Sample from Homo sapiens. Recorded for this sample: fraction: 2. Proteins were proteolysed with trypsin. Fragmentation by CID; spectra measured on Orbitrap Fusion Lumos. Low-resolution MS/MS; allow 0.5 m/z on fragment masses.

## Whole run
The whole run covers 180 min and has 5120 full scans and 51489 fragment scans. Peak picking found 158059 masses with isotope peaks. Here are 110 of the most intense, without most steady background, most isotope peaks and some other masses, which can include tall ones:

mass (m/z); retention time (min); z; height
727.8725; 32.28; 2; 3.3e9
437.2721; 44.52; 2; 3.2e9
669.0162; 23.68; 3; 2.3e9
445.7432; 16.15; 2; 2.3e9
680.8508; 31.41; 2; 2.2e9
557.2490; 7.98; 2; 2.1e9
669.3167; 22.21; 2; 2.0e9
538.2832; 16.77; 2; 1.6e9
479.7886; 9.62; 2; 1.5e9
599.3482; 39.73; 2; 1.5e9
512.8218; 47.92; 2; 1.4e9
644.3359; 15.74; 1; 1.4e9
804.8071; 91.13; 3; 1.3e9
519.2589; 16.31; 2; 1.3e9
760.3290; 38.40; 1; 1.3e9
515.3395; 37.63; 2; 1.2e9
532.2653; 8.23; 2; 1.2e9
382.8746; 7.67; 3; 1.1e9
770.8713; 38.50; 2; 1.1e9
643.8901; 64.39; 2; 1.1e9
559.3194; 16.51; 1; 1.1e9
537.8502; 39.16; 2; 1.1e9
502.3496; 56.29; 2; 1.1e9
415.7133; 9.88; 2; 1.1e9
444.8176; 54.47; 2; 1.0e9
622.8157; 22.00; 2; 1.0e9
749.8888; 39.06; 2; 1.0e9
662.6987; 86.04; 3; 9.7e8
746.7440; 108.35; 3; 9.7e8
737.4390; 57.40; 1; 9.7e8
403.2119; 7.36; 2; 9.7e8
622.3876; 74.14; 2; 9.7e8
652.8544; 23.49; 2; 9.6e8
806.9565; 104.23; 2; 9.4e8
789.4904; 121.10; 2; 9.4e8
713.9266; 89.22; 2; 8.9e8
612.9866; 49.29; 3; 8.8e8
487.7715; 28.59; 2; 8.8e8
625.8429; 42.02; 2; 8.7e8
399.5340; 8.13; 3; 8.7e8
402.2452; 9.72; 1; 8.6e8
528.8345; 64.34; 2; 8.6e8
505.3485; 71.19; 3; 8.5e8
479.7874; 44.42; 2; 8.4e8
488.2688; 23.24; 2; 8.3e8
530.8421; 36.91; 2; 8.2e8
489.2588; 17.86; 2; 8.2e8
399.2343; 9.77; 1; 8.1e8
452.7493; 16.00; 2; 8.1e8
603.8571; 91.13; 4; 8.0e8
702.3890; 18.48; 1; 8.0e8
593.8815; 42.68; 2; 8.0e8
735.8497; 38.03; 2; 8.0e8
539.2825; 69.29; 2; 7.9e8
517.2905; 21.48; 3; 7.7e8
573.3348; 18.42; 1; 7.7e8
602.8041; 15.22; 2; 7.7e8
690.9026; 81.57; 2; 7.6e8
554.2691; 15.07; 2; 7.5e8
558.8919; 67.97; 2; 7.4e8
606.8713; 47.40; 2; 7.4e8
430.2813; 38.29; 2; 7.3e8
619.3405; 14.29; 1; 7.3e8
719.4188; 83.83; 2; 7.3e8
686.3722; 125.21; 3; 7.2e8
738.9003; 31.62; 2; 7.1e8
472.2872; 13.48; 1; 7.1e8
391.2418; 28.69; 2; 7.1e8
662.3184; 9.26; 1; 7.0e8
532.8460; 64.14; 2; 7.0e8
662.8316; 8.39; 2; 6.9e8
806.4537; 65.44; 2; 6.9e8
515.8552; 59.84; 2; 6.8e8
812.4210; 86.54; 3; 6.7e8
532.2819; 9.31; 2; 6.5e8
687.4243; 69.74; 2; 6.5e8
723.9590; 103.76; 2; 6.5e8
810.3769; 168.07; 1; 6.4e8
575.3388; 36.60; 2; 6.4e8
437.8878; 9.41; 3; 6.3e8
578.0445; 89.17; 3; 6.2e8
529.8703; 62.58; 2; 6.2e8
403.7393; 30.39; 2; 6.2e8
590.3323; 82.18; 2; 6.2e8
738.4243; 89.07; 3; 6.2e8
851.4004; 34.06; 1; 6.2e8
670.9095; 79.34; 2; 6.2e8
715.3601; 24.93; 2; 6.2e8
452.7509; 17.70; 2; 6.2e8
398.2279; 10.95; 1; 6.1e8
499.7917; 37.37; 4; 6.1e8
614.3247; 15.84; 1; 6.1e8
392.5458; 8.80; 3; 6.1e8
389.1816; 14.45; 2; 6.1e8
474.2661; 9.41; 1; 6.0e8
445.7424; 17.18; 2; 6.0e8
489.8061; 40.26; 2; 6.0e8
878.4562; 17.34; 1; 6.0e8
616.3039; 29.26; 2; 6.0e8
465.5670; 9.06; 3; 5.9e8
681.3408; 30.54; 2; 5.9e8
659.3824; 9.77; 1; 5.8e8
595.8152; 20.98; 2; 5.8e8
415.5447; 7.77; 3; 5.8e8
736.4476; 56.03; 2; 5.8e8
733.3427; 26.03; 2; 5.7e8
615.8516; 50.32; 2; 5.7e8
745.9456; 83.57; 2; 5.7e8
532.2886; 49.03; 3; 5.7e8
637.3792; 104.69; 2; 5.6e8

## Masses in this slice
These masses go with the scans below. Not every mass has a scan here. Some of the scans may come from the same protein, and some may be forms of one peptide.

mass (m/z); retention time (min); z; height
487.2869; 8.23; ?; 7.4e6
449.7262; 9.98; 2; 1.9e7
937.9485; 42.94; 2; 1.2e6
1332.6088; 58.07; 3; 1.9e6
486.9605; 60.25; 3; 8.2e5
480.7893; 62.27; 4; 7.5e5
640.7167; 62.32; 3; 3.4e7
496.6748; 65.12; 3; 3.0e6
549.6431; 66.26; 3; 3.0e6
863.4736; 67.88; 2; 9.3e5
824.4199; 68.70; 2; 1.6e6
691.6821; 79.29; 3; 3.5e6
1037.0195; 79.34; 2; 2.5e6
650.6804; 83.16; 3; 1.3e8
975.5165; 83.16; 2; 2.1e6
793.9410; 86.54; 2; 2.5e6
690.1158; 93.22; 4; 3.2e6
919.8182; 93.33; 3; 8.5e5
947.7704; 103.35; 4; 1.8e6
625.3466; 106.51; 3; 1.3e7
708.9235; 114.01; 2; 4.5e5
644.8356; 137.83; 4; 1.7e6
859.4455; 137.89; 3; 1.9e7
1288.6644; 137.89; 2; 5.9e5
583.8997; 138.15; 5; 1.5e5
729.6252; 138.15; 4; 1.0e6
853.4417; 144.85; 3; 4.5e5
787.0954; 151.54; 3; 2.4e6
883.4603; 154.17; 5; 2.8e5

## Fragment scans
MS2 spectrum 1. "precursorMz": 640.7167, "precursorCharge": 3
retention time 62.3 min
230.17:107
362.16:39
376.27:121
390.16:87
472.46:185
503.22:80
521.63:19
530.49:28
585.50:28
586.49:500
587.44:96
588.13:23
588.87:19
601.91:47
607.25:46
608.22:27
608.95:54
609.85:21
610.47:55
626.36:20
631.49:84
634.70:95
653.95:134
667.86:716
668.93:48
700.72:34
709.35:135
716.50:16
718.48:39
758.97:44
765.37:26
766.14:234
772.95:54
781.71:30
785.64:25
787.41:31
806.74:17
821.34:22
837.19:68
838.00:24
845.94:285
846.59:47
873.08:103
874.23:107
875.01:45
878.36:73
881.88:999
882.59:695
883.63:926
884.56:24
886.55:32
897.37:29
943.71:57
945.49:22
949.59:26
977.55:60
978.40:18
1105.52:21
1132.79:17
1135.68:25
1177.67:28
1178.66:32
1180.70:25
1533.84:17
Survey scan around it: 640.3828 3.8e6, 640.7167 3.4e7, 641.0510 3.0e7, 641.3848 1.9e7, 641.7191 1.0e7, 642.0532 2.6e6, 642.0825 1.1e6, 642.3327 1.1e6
Best hit: [TMT6plex]-C[Carbamidomethyl]LQSC[Carbamidomethyl]VK[TMT6plex]PLK[TMT6plex]
Assignment confidence: confident
Protein: Isoform 3 of Glutaminase kidney isoform, mitochondrial (GLS, O94925-3) (or a close relative)
Ions assigned: y1+ = 376.27, y3+ = 586.49, y4+ = 943.71, y6++ = 601.91, y8++ = 709.35, y9++ = 766.14, b1+ = 390.16, b2+ = 503.22, b3+ = 631.49, b4+ = 718.48, b5+ = 878.36, b6+ = 977.55, b7++ = 667.86, b9++ = 772.95, a1+ = 362.16, y4++ or y2-NH3+ = 472.46, p-H2O+++ = 634.70, y3+ 13C = 587.44, b6+ 13C = 978.40

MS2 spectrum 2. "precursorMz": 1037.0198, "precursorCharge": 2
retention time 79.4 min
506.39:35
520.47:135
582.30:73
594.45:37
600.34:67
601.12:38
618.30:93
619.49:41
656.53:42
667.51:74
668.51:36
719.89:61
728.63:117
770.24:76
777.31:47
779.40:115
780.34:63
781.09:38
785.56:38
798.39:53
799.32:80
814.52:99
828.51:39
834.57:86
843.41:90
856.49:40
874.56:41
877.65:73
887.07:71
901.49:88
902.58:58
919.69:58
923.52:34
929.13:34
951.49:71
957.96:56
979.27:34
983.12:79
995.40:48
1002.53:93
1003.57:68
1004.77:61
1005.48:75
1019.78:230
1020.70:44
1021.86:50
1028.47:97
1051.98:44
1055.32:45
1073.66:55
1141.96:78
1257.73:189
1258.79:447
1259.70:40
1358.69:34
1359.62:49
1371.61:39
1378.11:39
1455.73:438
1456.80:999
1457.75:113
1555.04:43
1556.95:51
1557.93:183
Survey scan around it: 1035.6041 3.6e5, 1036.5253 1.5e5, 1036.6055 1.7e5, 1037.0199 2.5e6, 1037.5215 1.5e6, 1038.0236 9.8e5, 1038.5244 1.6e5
Best hit: TAESQTPTPSATSFFSGK[TMT6plex]
Assignment confidence: confident
Protein: Double-stranded RNA-specific adenosine deaminase (ADAR, P55265)
Ions assigned: y3+ = 520.47, y4+ = 667.51, y5+ = 814.52, y6+ = 901.49, y7+ = 1002.53, y8+ = 1073.66, y10+ = 1257.73, y11+ = 1358.69, y12+ = 1455.73, y12++ = 728.63, y13+ = 1556.95, y13++ = 779.40, y14++ = 843.41, b6+ = 618.30, b6-H2O+ = 600.34, b8-H2O+ = 798.39, b8-NH3+ = 799.32, b6+ 13C = 619.49, y4+ 13C = 668.51, y6+ 13C = 902.58, y7+ 13C = 1003.57

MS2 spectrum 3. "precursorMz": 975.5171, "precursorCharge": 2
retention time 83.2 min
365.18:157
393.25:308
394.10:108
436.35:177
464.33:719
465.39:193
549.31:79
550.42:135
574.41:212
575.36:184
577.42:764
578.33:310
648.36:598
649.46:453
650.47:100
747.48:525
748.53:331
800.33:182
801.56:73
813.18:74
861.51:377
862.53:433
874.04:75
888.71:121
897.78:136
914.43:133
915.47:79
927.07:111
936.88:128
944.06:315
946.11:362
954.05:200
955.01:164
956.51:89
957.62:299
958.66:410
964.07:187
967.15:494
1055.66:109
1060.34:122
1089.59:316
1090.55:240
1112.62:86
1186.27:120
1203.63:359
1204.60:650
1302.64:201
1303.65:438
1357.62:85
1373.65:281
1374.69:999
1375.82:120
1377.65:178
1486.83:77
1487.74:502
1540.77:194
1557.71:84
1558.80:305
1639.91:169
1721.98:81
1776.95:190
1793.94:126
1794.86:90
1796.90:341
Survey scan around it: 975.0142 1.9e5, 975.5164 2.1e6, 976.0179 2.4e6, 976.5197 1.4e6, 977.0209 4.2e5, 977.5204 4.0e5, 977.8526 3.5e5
Best hit: [TMT6plex]-YAIAVNDLGTEYVHR
Assignment confidence: confident
Protein: Isoform 3 of Glutaminase kidney isoform, mitochondrial (GLS, O94925-3) (or a close relative)
Ions assigned: y4+ = 574.41, y9+ = 1089.59, y10+ = 1203.63, y11+ = 1302.64, y12+ = 1373.65, y13+ = 1486.83, y14+ = 1557.71, b1+ = 393.25, b2+ = 464.33, b3+ = 577.42, b4+ = 648.36, b5+ = 747.48, b14++ = 888.71, y8-H2O+ = 956.51, y14-NH3+ = 1540.77, a1+ = 365.18, a2+ = 436.35, a3+ = 549.31, b6+ or y7+ = 861.51, b1+ 13C = 394.10, b2+ 13C = 465.39, b3+ 13C = 578.33, b5+ 13C = 748.53, y9+ 13C = 1090.55

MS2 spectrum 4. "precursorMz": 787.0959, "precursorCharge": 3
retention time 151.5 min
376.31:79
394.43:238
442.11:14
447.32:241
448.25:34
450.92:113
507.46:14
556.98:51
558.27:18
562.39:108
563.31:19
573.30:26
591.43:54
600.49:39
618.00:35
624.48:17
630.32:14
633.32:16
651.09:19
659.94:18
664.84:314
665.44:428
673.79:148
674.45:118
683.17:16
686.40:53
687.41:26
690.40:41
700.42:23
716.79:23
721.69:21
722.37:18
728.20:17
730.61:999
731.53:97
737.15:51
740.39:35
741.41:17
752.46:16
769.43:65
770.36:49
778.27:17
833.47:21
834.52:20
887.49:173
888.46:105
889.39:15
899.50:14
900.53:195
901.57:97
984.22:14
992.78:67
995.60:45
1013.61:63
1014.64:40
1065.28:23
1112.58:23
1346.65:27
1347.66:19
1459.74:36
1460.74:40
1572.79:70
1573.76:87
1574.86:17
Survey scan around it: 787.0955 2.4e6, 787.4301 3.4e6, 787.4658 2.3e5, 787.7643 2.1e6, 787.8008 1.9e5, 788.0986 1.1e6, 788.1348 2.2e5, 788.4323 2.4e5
Best hit: [TMT6plex]-EFSFFPQSFILPQDAK[TMT6plex]
Assignment confidence: confident
Protein: Tubulin monoglutamylase TTLL4 (TTLL4, Q14679)
Ions assigned: y1+ = 376.31, y2+ = 447.32, y3+ = 562.39, y4+ = 690.40, y5++ = 394.43, y6+ = 900.53, y6++ = 450.92, y7+ = 1013.61, y11++ = 737.15, b4+ = 740.39, b5+ = 887.49, b7+ = 1112.58, b8++ = 600.49, b9+ = 1346.65, b9++ = 673.79, b10+ = 1459.74, b10++ = 730.61, b11+ = 1572.79, y5-H2O+ = 769.43, y7-H2O+ = 995.60, b8-H2O++ = 591.43, b9-H2O++ = 664.84, y2+ 13C = 448.25, y3+ 13C = 563.31, b4+ 13C = 741.41, b5+ 13C = 888.46, y6+ 13C = 901.57, y7+ 13C = 1014.64, b9+ 13C = 1347.66, b10+ 13C = 1460.74

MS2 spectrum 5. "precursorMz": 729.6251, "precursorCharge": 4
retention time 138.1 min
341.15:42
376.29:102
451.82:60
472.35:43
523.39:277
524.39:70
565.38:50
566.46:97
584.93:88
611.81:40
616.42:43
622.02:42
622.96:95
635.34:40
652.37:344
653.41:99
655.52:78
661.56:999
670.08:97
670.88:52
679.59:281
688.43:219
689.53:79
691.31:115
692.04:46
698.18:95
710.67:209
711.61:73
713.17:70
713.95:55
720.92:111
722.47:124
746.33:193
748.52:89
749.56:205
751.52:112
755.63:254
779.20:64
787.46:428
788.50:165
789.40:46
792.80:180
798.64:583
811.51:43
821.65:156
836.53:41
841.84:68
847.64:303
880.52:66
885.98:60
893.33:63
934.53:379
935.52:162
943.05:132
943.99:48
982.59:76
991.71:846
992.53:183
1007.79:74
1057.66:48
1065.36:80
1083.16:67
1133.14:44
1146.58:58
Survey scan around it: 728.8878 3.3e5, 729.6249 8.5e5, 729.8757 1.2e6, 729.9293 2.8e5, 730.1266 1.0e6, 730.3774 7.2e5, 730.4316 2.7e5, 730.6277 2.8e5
Best hit: [TMT6plex]-EISEVFPDQFIHLGGDEVEFK[TMT6plex] and a sodium ion in place of a proton (+21.982 Da), position not fixed by the fragments
Assignment confidence: fairly confident
Protein: Beta-hexosaminidase subunit beta (HEXB, P07686)
Ions assigned: y1+ = 376.29, y2+ = 523.39, y3+ = 652.37, y4+ = 751.52, y5++ = 451.82, y8++ = 566.46, y10++ = 691.31, y12++ = 821.65, y14++ = 943.05, y15++ = 991.71, y15+++ = 661.56, y16++ = 1065.36, y16+++ = 710.67, b2+ = 472.35, b4+ = 688.43, b5+ = 787.46, b6+ = 934.53, b8+ = 1146.58, b12++ = 836.53, b17++ = 1083.16, y3-NH3+ = 635.34, y2+ 13C = 524.39, y3+ 13C = 653.41, b4+ 13C = 689.53, b5+ 13C = 788.50, b6+ 13C = 935.52

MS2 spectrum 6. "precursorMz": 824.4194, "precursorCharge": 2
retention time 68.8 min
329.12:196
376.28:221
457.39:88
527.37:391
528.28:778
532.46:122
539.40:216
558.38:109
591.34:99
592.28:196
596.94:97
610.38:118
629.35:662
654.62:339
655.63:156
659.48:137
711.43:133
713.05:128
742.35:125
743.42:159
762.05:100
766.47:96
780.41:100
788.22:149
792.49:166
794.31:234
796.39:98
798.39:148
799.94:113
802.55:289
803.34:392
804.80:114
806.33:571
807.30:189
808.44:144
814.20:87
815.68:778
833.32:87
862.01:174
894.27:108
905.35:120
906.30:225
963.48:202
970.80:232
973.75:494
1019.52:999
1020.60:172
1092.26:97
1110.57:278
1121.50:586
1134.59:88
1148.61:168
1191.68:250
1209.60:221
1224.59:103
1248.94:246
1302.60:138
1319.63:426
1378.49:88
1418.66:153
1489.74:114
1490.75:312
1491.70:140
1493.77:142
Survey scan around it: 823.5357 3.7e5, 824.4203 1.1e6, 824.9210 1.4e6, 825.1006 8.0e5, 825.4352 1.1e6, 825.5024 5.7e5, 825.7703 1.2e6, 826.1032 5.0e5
Best hit: [TMT6plex]-VQGDNYGFVTYR
Assignment confidence: confident
Protein: Peroxisome proliferator-activated receptor gamma coactivator-related protein 1 (PPRC1, Q5VV67)
Ions assigned: y6+ = 742.35, y7+ = 905.35, y8+ = 1019.52, y9+ = 1134.59, y11+ = 1319.63, b1+ = 329.12, b2+ = 457.39, b4+ = 629.35, b5+ = 743.42, b7+ = 963.48, b8+ = 1110.57, b9+ = 1209.60, y11-NH3+ = 1302.60, y10+ or b9-H2O+ = 1191.68, p-H2O++ = 815.68, y8+ 13C = 1020.60

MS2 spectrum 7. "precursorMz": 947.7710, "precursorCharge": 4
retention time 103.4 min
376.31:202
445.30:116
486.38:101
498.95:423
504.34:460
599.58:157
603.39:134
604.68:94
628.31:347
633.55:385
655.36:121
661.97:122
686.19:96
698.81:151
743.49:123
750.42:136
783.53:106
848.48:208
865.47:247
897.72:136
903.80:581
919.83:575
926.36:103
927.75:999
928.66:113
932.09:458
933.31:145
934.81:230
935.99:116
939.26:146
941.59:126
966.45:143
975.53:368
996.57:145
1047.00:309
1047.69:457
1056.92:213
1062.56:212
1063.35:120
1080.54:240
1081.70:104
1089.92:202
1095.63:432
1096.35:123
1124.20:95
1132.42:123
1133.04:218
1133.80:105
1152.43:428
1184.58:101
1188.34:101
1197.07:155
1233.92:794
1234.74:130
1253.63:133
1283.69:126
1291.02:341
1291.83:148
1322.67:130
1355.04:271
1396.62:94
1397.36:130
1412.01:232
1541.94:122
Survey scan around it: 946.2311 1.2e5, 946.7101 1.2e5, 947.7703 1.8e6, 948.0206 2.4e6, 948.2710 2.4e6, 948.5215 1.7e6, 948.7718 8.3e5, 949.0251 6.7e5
Best hit: [TMT6plex]-SQPLQNVSTVLQK[TMT6plex]PNPLYNQNTDM[Oxidation]VQK[TMT6plex]
Assignment confidence: confident
Protein: Isoform 2 of Clathrin interactor 1 (CLINT1, Q14677-2)
Ions assigned: y1+ = 376.31, y2+ = 504.34, y3+ = 603.39, y4+ = 750.42, y5+ = 865.47, y6+ = 966.45, y7+ = 1080.54, y9+ = 1322.67, y9++ = 661.97, y10++ = 743.49, y15++ = 1133.04, y16++ = 1197.07, y17++ = 1253.63, b2+ = 445.30, b4+ = 655.36, b5+ = 783.53, b7+ = 996.57, b7++ = 498.95, b9+ = 1184.58, b10+ = 1283.69, b13++ = 941.59, b15++ = 1047.00, b16++ = 1095.63, b17++ = 1152.43, b18++ = 1233.92, b19++ = 1291.02, b20++ = 1355.04, b21++ = 1412.01, y2-H2O+ = 486.38, y7-H2O+ = 1062.56, y5-NH3+ or y12++ = 848.48, b11+ or y20++ = 1396.62, y7+ 13C = 1081.70

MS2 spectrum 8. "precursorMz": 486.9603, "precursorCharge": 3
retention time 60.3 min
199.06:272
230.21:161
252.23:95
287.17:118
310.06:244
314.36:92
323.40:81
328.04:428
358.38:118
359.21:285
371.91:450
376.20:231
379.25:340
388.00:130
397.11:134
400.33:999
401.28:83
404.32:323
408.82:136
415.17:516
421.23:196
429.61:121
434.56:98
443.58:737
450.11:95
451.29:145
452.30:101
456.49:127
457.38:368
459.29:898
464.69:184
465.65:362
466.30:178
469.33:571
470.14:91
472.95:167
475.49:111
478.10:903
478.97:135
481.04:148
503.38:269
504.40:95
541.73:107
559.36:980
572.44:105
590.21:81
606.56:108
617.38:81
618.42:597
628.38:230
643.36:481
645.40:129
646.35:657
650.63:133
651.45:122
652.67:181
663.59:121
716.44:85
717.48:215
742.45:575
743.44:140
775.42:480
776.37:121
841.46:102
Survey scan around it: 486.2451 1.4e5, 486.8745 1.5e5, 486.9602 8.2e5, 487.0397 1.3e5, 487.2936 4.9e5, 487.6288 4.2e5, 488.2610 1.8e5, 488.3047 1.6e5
Best hit: unassigned

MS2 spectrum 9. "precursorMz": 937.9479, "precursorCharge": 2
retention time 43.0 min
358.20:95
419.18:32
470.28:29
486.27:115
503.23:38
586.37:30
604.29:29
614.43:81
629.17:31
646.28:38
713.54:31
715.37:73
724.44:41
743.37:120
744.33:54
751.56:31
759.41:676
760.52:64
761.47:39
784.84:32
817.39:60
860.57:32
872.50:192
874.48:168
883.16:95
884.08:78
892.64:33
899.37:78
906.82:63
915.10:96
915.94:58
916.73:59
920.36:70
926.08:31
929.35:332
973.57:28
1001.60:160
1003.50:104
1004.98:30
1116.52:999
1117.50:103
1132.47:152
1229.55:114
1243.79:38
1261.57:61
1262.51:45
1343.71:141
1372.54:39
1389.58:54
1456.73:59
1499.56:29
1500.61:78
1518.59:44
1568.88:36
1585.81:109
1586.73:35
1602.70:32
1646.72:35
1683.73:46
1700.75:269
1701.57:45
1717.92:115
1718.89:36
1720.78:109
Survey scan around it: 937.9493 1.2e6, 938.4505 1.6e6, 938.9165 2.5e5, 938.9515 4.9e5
Best hit: [TMT6plex]-QQQEEEDLNLEDR
Assignment confidence: confident
Protein: G patch domain-containing protein 4 (GPATCH4, Q5T3I0)
Ions assigned: y3+ = 419.18, y5+ = 646.28, y6+ = 759.41, y7+ = 874.48, y8+ = 1003.50, y9+ = 1132.47, y10+ = 1261.57, y11+ = 1389.58, b1+ = 358.20, b2+ = 486.27, b3+ = 614.43, b4+ = 743.37, b5+ = 872.50, b6+ = 1001.60, b7+ = 1116.52, b8+ = 1229.55, b9+ = 1343.71, b10+ = 1456.73, b11+ = 1585.81, b12+ = 1700.75, y11-NH3+ = 1372.54, y12-NH3+ = 1500.61, b11-NH3+ = 1568.88, b12-NH3+ = 1683.73, a3+ = 586.37, a4+ = 715.37, a6+ = 973.57, p-H2O++ = 929.35, b4+ 13C = 744.33, y6+ 13C = 760.52, b7+ 13C = 1117.50, y10+ 13C = 1262.51, b11+ 13C = 1586.73, b12+ 13C = 1701.57

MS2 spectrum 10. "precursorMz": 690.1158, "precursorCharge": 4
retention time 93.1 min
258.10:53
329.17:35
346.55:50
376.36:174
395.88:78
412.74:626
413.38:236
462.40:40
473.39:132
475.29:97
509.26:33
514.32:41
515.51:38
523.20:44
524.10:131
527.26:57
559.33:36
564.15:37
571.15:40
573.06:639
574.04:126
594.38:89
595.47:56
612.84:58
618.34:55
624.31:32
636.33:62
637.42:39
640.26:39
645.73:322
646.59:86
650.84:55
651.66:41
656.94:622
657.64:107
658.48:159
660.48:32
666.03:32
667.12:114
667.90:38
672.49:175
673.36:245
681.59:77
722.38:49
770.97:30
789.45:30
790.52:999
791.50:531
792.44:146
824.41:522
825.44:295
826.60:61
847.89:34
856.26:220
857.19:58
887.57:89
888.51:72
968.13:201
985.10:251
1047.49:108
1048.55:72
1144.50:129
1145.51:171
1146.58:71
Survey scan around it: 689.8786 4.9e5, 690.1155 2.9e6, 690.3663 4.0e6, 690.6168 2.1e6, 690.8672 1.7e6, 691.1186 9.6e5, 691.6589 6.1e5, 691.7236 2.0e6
Best hit: [TMT6plex]-VPPAPVPC[Carbamidomethyl]PPPSPGPSAVPSS[Phospho]PK[TMT6plex]
Assignment confidence: fairly confident
Close rivals: [TMT6plex]-VPPAPVPC[Carbamidomethyl]PPPSPGPSAVPS[Phospho]SPK[TMT6plex] (doubtful)
The fragments leave the site open.
Protein: BAG family molecular chaperone regulator 3 (BAG3, O95817)
Ions assigned (top candidate): y1+ = 376.36, y2+ = 473.39, y3+ = 640.26, y5+ = 824.41, y5++ = 412.74, y6++ = 462.40, y11++ = 667.12, y15++ = 856.26, b1+ = 329.17, b4+ = 594.38, b7+ = 887.57, b8+ = 1047.49, b9+ = 1144.50, b9++ = 573.06, b5-H2O+ = 673.36, b6+ or b14++ = 790.52, b8+ 13C = 1048.55

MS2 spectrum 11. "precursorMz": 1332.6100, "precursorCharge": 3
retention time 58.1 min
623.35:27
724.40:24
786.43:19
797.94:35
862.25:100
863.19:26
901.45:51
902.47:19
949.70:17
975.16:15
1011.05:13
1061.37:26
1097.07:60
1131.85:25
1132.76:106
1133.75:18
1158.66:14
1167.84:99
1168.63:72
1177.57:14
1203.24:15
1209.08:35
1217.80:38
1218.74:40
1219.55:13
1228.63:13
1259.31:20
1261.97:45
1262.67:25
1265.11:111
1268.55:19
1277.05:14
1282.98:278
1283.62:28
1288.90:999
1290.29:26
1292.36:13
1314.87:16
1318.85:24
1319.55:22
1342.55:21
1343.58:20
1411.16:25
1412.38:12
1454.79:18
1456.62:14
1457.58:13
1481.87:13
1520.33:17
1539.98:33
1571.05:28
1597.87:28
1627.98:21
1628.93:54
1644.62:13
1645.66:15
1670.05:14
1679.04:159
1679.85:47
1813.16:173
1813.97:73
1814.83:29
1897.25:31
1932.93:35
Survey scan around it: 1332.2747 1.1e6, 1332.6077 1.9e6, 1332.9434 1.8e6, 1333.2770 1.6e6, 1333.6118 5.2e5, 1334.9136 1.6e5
Best hit: [TMT6plex]-NAGNAEDPHTETQQ[Deamidated]PEATAAATSNPSSM[Oxidation]TDTPGNPAAP picked at isotope +1
Assignment confidence: tentative
Close rivals: [TMT6plex]-NAGNAEDPHTETQ[Deamidated]QPEATAAATSNPSSM[Oxidation]TDTPGNPAAP picked at isotope +1 (doubtful); [TMT6plex]-NAGN[Deamidated]AEDPHTETQQPEATAAATSNPSSM[Oxidation]TDTPGNPAAP picked at isotope +1 (doubtful); [TMT6plex]-N[Deamidated]AGNAEDPHTETQQPEATAAATSNPSSM[Oxidation]TDTPGNPAAP picked at isotope +1 (doubtful)
Protein: BAG family molecular chaperone regulator 3 (BAG3, O95817), if the peptide is right
Ions assigned (top candidate): y7+ = 623.35, y8+ = 724.40, y26++ = 1265.11, b7+ = 901.45, b13++ = 797.94, b14++ = 862.25, b19++ = 1097.07, b20++ = 1132.76, b21++ = 1167.84, b23++ = 1261.97, b26++ = 1411.16, b16-NH3+ = 1932.93, b7+ 13C = 902.47

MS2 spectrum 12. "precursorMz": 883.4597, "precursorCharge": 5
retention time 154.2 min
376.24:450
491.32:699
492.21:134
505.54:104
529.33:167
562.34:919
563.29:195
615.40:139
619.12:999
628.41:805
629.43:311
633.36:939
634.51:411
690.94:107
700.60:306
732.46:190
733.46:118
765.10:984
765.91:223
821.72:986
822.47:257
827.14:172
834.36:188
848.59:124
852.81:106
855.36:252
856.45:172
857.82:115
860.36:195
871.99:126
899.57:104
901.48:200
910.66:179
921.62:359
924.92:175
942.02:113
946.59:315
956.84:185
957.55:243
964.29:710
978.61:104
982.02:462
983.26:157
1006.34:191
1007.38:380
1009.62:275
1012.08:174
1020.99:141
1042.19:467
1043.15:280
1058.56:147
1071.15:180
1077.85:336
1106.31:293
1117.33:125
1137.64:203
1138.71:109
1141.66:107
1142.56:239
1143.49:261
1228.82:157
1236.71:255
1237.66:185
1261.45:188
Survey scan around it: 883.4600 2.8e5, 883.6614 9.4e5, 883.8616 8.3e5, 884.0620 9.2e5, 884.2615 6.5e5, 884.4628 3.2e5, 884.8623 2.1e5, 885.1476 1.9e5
Best hit: [TMT6plex]-AIDVPGQVQVYELQPSNLEADQPLQAIMEM[Oxidation]GAVAADK[TMT6plex]
Assignment confidence: leaning
Close rivals: [TMT6plex]-AIDVPGQVQVYELQPSNLEADQPLQAIM[Oxidation]EMGAVAADK[TMT6plex] (doubtful)
The fragments leave the site open.
Protein: BAG family molecular chaperone regulator 3 (BAG3, O95817)
Ions assigned (top candidate): y1+ = 376.24, y2+ = 491.32, y3+ = 562.34, y4+ = 633.36, y5+ = 732.46, y7+ = 860.36, y8+ = 1007.38, y11++ = 690.94, y19++ = 1117.33, b3+ = 529.33, b4+ = 628.41, b7+ = 910.66, b8+ = 1009.62, b9+ = 1137.64, b10+ = 1236.71, y4-H2O+ = 615.40, y2+ 13C = 492.21, y3+ 13C = 563.29, b4+ 13C = 629.43, y4+ 13C = 634.51, b9+ 13C = 1138.71, b10+ 13C = 1237.66

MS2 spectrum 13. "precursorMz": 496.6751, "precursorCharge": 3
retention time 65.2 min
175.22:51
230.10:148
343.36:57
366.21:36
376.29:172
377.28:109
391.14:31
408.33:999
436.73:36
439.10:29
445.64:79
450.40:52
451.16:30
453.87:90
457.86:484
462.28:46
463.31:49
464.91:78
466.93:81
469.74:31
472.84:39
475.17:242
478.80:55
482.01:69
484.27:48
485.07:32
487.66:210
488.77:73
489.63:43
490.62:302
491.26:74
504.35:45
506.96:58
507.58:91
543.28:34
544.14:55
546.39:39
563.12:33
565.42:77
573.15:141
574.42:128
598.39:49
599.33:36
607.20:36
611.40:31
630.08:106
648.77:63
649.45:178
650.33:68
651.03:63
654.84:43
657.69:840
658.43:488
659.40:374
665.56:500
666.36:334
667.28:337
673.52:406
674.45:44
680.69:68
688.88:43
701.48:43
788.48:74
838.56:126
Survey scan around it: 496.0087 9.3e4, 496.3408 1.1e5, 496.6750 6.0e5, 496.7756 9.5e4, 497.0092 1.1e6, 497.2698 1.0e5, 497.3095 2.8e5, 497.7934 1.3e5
Best hit: [TMT6plex]-IK[TMT6plex]DVVVK[TMT6plex]
Assignment confidence: confident
Protein: Tubulin monoglutamylase TTLL4 (TTLL4, Q14679)
Ions assigned: y1+ = 376.29, y2+ = 475.17, y3+ = 574.42, y4+ = 673.52, y5+ = 788.48, b1+ = 343.36, b3++ = 408.33, b4++ = 457.86, b5++ = 507.58, p-H2O+++ = 490.62, y4+ 13C = 674.45

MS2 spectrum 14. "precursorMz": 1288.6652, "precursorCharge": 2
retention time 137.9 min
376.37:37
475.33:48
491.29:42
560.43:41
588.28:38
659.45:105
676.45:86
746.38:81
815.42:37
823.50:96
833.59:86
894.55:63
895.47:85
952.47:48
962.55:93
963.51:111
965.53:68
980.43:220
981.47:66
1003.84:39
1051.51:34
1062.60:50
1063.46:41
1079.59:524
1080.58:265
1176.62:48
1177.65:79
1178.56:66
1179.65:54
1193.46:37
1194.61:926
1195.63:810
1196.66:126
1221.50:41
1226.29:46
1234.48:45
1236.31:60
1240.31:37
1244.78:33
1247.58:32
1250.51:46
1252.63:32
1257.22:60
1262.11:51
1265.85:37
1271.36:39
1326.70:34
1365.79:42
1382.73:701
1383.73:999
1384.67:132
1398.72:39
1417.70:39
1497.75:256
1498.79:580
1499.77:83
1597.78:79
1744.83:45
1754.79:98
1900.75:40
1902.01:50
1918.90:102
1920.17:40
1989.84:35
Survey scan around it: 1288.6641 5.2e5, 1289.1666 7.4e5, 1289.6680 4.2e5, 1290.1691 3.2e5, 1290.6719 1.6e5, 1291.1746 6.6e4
Best hit: [TMT6plex]-MNLASSFVNGFVN[Deamidated]AAFGQDK[TMT6plex]
Assignment confidence: tentative
Close rivals: [TMT6plex]-MNLASSFVN[Deamidated]GFVNAAFGQDK[TMT6plex] (doubtful)
The fragments leave the site open.
Protein: 26S proteasome non-ATPase regulatory subunit 2 (PSMD2, Q13200)
Ions assigned (top candidate): y1+ = 376.37, y2+ = 491.29, y4+ = 676.45, y5+ = 823.50, y6+ = 894.55, y7+ = 965.53, y8+ = 1080.58, y9+ = 1179.65, y10+ = 1326.70, y11+ = 1383.73, y12+ = 1497.75, b2+ = 475.33, b3+ = 588.28, b4+ = 659.45, b5+ = 746.38, b6+ = 833.59, b7+ = 980.43, b8+ = 1079.59, b10+ = 1250.51, y11-H2O+ = 1365.79, b6-H2O+ = 815.42, b7-H2O+ = 962.55, b7-NH3+ = 963.51, b9-NH3+ = 1176.62, a3+ = 560.43, a7+ = 952.47, b7+ 13C = 981.47, y11+ 13C = 1384.67

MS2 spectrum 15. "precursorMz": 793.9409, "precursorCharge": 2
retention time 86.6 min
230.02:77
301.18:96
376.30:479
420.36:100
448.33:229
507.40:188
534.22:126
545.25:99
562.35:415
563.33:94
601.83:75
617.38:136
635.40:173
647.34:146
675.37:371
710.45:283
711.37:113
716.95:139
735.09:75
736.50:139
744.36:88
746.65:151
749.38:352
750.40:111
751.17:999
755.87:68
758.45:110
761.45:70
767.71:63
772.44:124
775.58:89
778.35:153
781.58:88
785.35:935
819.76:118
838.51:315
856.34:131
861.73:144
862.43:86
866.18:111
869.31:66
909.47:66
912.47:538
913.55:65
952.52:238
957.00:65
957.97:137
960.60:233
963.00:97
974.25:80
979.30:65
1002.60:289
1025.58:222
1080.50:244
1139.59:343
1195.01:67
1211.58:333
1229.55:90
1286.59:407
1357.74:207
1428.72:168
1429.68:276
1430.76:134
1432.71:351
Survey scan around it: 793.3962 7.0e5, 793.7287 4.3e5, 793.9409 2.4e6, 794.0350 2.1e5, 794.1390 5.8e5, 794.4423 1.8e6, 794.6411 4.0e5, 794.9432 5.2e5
Best hit: [TMT6plex]-AFNLYNQMK[TMT6plex]
Assignment confidence: confident
Protein: Pentatricopeptide repeat-containing protein 1, mitochondrial (PTCD1, O75127)
Ions assigned: y1+ = 376.30, y2+ = 507.40, y3+ = 635.40, y4+ = 749.38, y5+ = 912.47, y6+ = 1025.58, y7+ = 1139.59, y8+ = 1286.59, b1+ = 301.18, b2+ = 448.33, b3+ = 562.35, b4+ = 675.37, b5+ = 838.51, b6+ = 952.52, b7+ = 1080.50, b8+ = 1211.58, y3-H2O+ = 617.38, b3-NH3+ = 545.25, a2+ = 420.36, a3+ = 534.22, p-H2O++ = 785.35, b3+ 13C = 563.33, y4+ 13C = 750.40, y5+ 13C = 913.55

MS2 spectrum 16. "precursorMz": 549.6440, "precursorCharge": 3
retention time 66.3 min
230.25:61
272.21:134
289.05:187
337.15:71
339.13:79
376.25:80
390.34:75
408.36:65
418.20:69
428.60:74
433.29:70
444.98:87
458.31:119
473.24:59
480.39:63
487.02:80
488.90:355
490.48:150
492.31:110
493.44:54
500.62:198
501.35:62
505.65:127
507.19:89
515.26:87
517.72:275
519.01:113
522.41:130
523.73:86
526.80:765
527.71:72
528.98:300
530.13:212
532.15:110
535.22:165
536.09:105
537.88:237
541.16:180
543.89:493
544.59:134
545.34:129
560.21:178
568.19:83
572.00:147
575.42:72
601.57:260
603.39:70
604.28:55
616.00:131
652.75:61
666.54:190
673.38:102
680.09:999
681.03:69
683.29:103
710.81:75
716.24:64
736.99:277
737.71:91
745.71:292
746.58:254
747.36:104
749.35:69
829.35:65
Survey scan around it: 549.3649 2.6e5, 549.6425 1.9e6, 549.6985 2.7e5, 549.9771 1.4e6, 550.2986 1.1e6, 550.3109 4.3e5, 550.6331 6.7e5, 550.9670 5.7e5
Best hit: no reliable match

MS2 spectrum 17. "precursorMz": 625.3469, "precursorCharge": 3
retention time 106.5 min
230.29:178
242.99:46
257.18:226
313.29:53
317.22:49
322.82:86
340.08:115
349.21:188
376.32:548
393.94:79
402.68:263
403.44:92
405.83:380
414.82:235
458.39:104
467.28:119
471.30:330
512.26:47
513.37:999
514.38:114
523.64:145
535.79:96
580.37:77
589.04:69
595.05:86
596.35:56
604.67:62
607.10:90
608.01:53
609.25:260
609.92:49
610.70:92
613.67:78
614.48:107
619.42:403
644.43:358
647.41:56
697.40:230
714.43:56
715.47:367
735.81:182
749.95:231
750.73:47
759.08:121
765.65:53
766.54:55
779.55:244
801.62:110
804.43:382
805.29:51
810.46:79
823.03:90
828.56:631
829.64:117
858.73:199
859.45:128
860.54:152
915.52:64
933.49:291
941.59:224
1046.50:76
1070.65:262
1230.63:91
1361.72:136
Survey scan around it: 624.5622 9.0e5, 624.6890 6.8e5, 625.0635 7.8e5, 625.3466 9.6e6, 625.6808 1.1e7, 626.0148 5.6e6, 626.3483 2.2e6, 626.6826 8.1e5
Best hit: [TMT6plex]-SPVTTLLEC[Carbamidomethyl]MHK[TMT6plex]
Assignment confidence: confident
Protein: Double-stranded RNA-specific adenosine deaminase (ADAR, P55265)
Ions assigned: y1+ = 376.32, y3+ = 644.43, y3++ = 322.82, y4+ = 804.43, y4++ = 402.68, y5+ = 933.49, y5++ = 467.28, y6+ = 1046.50, y6++ = 523.64, y7++ = 580.37, y11++ = 779.55, b1+ = 317.22, b4+ = 614.48, b5+ = 715.47, b6+ = 828.56, b6++ = 414.82, b7+ = 941.59, b7++ = 471.30, b8+ = 1070.65, b8++ = 535.79, b9+ = 1230.63, b11++ = 749.95, y5-H2O+ = 915.52, b4-H2O+ = 596.35, b5-H2O+ = 697.40, b6-H2O+ = 810.46, b6-H2O++ = 405.83, b9-H2O++ = 607.10, y2++ or b3++ = 257.18, y2+ or b3+ = 513.37, y9+ or b10+ = 1361.72, p-H2O+++ = 619.42, y4+ 13C = 805.29, b6+ 13C = 829.64

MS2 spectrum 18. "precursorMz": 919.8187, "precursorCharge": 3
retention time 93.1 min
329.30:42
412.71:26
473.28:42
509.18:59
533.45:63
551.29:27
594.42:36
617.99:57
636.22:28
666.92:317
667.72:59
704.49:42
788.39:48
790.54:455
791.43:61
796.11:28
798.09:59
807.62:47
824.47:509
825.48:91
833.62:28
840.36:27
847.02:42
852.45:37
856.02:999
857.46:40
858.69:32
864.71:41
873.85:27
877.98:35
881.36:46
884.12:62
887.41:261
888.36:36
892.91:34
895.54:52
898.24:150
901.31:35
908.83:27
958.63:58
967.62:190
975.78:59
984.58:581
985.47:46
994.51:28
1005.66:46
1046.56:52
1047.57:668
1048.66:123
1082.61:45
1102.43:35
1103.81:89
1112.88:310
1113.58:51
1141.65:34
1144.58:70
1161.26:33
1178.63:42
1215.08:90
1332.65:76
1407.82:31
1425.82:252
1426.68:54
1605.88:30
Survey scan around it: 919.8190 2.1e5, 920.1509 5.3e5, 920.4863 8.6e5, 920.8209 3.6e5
The same neutral mass as scan 10, in a different charge state and at about the same time. The peaks in common include scan 10's b1+, b4+, b8+, b9+, y2+, y5+, y11++ and y15++.
Best hit: [TMT6plex]-VPPAPVPC[Carbamidomethyl]PPPSPGPSAVPSS[Phospho]PK[TMT6plex]
Assignment confidence: leaning
Close rivals: [TMT6plex]-VPPAPVPC[Carbamidomethyl]PPPSPGPSAVPS[Phospho]SPK[TMT6plex] (doubtful)
The fragments leave the site open.
Protein: BAG family molecular chaperone regulator 3 (BAG3, O95817)
Ions assigned (top candidate): y2+ = 473.28, y5+ = 824.47, y7+ = 994.51, y9+ = 1178.63, y11+ = 1332.65, y11++ = 666.92, y15++ = 856.02, y17++ = 984.58, y19++ = 1082.61, y22++ = 1215.08, b1+ = 329.30, b4+ = 594.42, b8+ = 1047.57, b9+ = 1144.58, b12+ = 1425.82, b18++ = 967.62, y11-H3PO4++ = 617.99, b12-H2O+ = 1407.82, b12-H2O++ = 704.49, b18-H2O++ = 958.63, b6+ or b14++ = 790.54, b8+ 13C = 1048.66, b12+ 13C = 1426.68

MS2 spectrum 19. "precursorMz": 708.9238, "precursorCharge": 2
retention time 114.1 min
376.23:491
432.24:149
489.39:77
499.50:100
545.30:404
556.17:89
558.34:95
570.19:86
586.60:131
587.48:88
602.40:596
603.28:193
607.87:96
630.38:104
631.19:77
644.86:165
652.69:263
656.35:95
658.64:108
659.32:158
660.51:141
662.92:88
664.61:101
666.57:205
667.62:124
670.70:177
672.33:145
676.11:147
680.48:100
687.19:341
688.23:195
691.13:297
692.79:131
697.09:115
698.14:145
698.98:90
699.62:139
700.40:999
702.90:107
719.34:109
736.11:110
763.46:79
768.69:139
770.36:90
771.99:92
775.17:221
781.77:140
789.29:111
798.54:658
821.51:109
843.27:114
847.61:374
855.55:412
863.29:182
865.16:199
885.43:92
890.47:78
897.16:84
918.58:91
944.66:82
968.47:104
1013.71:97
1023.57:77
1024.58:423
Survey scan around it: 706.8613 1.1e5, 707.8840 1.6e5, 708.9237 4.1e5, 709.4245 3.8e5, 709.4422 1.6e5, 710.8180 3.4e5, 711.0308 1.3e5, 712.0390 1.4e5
Best hit: no reliable match

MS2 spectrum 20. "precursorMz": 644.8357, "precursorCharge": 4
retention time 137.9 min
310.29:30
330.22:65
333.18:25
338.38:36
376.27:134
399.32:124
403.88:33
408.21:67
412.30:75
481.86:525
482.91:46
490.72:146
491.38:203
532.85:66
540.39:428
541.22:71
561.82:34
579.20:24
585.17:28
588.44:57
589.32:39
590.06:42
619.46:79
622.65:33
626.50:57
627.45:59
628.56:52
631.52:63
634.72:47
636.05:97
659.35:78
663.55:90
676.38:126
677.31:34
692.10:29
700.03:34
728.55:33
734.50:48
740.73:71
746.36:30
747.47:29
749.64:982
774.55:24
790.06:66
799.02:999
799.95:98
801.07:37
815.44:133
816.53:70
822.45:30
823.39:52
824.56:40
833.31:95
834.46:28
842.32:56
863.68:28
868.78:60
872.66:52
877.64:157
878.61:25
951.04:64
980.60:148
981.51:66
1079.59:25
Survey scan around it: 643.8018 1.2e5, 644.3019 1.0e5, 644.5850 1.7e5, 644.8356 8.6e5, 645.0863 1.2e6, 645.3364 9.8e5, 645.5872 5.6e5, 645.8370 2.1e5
Best hit: [TMT6plex]-MNLASSFVN[Deamidated]GFVNAAFGQDK[TMT6plex]
Assignment confidence: fairly confident
Protein: 26S proteasome non-ATPase regulatory subunit 2 (PSMD2, Q13200)
Ions assigned: y1+ = 376.27, y2+ = 491.38, y3+ = 619.46, y4+ = 676.38, y5+ = 823.39, y10++ = 663.55, y13++ = 799.02, y14++ = 872.66, b3+ = 588.44, b5+ = 746.36, b6+ = 833.31, b7+ = 980.60, b7++ = 490.72, b15++ = 877.64, b6-H2O+ = 815.44, a1+ = 333.18, y8++ or b8++ = 540.39, y12++ or b12++ = 749.64, y4+ 13C = 677.31, b6-H2O+ 13C = 816.53, b6+ 13C = 834.46, b7+ 13C = 981.51

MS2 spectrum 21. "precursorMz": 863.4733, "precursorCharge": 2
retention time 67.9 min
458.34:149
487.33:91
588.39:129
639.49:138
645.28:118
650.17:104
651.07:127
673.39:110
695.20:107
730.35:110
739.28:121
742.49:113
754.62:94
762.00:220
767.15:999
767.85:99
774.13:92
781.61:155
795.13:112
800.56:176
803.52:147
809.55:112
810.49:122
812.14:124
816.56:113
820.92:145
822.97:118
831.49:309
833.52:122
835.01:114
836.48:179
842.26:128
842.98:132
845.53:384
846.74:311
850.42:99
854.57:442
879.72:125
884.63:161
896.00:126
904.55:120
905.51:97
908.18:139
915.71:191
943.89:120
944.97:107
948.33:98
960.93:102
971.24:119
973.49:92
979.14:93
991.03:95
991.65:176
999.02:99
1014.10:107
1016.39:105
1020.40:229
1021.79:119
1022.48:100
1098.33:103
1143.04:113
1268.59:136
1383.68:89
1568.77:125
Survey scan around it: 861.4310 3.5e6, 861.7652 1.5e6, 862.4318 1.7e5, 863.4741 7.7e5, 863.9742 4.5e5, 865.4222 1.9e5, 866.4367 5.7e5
Best hit: [TMT6plex]-LDNYSTQELGK[TMT6plex]
Assignment confidence: fairly confident
Protein: 5'-nucleotidase (NT5E, P21589)
Ions assigned: y5+ = 803.52, y6+ = 904.55, y7+ = 991.65, y9+ = 1268.59, y10+ = 1383.68, b2+ = 458.34, p-H2O++ = 854.57

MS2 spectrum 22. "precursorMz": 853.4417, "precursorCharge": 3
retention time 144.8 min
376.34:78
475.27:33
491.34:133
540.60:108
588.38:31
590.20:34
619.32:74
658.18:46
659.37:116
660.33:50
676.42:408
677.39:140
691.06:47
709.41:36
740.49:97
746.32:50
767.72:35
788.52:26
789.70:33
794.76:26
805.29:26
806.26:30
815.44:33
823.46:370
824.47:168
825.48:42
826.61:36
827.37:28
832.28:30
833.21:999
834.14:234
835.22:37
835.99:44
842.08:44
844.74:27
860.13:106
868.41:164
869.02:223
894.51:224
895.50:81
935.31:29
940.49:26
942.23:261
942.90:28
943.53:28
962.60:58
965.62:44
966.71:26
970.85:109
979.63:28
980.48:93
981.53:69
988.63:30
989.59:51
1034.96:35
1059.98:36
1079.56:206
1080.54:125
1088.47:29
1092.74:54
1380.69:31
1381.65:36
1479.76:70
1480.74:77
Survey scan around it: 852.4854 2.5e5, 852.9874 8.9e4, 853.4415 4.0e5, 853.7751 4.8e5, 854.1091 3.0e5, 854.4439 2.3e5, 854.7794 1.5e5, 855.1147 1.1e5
Relative to scan 20, this peptide measures about 18.01 Da lighter. The peaks in common include that scan's b3+, b5+, b7+, y1+, y2+, y3+, y4+ and y5+. Shifted by that mass, divided by the ion's charge: scan 20's b15++ to 868.41.
Best hit: [TMT6plex]-MNLASSFVN[Ammonia-loss]GFVNAAFGQDK[TMT6plex]
Assignment confidence: leaning
Protein: 26S proteasome non-ATPase regulatory subunit 2 (PSMD2, Q13200), if the peptide is right
Ions assigned: y1+ = 376.34, y2+ = 491.34, y3+ = 619.32, y4+ = 676.42, y5+ = 823.46, y6+ = 894.51, y7+ = 965.62, b2+ = 475.27, b3+ = 588.38, b4+ = 659.37, b5+ = 746.32, b7+ = 980.48, b11+ = 1380.69, b14++ = 833.21, b15++ = 868.41, b16++ = 942.23, b17++ = 970.85, b6-H2O+ = 815.44, b7-H2O+ = 962.60, b13-H2O++ = 788.52, y8++ or b8++ = 540.60, y12++ or b12++ = 740.49, y8+ or b8+ = 1079.56, b4+ 13C = 660.33, y4+ 13C = 677.39, y5+ 13C = 824.47, y6+ 13C = 895.50, y7+ 13C = 966.71, b7+ 13C = 981.53

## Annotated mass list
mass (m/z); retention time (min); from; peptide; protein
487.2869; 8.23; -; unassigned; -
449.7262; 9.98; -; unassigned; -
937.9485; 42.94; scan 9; [TMT6plex]-QQQEEEDLNLEDR; GPATCH4
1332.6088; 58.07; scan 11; [TMT6plex]-NAGNAEDPHTETQQ[Deamidated]PEATAAATSNPSSM[Oxidation]TDTPGNPAAP picked at isotope +1 (only a guess); BAG3, if the peptide is right
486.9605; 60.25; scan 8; unassigned; -
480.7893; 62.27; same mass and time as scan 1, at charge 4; [TMT6plex]-C[Carbamidomethyl]LQSC[Carbamidomethyl]VK[TMT6plex]PLK[TMT6plex]; GLS (or a close relative)
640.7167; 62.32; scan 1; [TMT6plex]-C[Carbamidomethyl]LQSC[Carbamidomethyl]VK[TMT6plex]PLK[TMT6plex]; GLS (or a close relative)
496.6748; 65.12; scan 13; [TMT6plex]-IK[TMT6plex]DVVVK[TMT6plex]; TTLL4
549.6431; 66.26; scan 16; unassigned; -
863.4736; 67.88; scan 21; [TMT6plex]-LDNYSTQELGK[TMT6plex]; NT5E
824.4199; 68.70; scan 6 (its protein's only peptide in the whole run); [TMT6plex]-VQGDNYGFVTYR; PPRC1 (rests on one peptide)
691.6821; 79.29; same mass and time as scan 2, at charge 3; TAESQTPTPSATSFFSGK[TMT6plex]; ADAR
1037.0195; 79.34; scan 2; TAESQTPTPSATSFFSGK[TMT6plex]; ADAR
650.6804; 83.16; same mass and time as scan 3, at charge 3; [TMT6plex]-YAIAVNDLGTEYVHR; GLS (or a close relative)
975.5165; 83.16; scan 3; [TMT6plex]-YAIAVNDLGTEYVHR; GLS (or a close relative)
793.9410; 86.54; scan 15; [TMT6plex]-AFNLYNQMK[TMT6plex]; PTCD1
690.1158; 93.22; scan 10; [TMT6plex]-VPPAPVPC[Carbamidomethyl]PPPSPGPSAVPSS[Phospho]PK[TMT6plex] (site uncertain); BAG3
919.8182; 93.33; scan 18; [TMT6plex]-VPPAPVPC[Carbamidomethyl]PPPSPGPSAVPSS[Phospho]PK[TMT6plex] (site uncertain); BAG3
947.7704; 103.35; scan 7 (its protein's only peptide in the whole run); [TMT6plex]-SQPLQNVSTVLQK[TMT6plex]PNPLYNQNTDM[Oxidation]VQK[TMT6plex]; CLINT1 (rests on one peptide)
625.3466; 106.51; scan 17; [TMT6plex]-SPVTTLLEC[Carbamidomethyl]MHK[TMT6plex]; ADAR
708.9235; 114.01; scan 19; unassigned; -
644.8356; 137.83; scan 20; [TMT6plex]-MNLASSFVN[Deamidated]GFVNAAFGQDK[TMT6plex]; PSMD2
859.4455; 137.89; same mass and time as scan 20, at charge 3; [TMT6plex]-MNLASSFVN[Deamidated]GFVNAAFGQDK[TMT6plex]; PSMD2
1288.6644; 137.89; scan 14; [TMT6plex]-MNLASSFVNGFVN[Deamidated]AAFGQDK[TMT6plex] (site uncertain); PSMD2
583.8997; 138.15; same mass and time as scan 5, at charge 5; [TMT6plex]-EISEVFPDQFIHLGGDEVEFK[TMT6plex] and a sodium ion in place of a proton (+21.982 Da), position not fixed by the fragments; HEXB
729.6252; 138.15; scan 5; [TMT6plex]-EISEVFPDQFIHLGGDEVEFK[TMT6plex] with a sodium ion in place of a proton (+21.982 Da); the site is not settled; HEXB
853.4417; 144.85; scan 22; [TMT6plex]-MNLASSFVN[Ammonia-loss]GFVNAAFGQDK[TMT6plex] (uncertain); PSMD2, if the peptide is right
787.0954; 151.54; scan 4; [TMT6plex]-EFSFFPQSFILPQDAK[TMT6plex]; TTLL4
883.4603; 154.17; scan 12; [TMT6plex]-AIDVPGQVQVYELQPSNLEADQPLQAIMEM[Oxidation]GAVAADK[TMT6plex] (site uncertain); BAG3

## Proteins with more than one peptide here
- Scans 1 and 3: 2 peptides of Isoform 3 of Glutaminase kidney isoform, mitochondrial (GLS, O94925-3). These scans cover residues 283-307 of its 598 residues. Each could also come from a close relative.
- Scans 2 and 17: 2 peptides of Double-stranded RNA-specific adenosine deaminase (ADAR, P55265). These scans cover residues 596-625 of its 1226 residues.
- Scans 4 and 13: 2 peptides of Tubulin monoglutamylase TTLL4 (TTLL4, Q14679). These scans cover residues 689-704 and 857-863 of its 1199 residues.
- Scans 10, 12 and 18: 2 peptides of BAG family molecular chaperone regulator 3 (BAG3, O95817). These scans cover residues 366-388 and 498-534 of its 575 residues. Scan 11 may belong here too.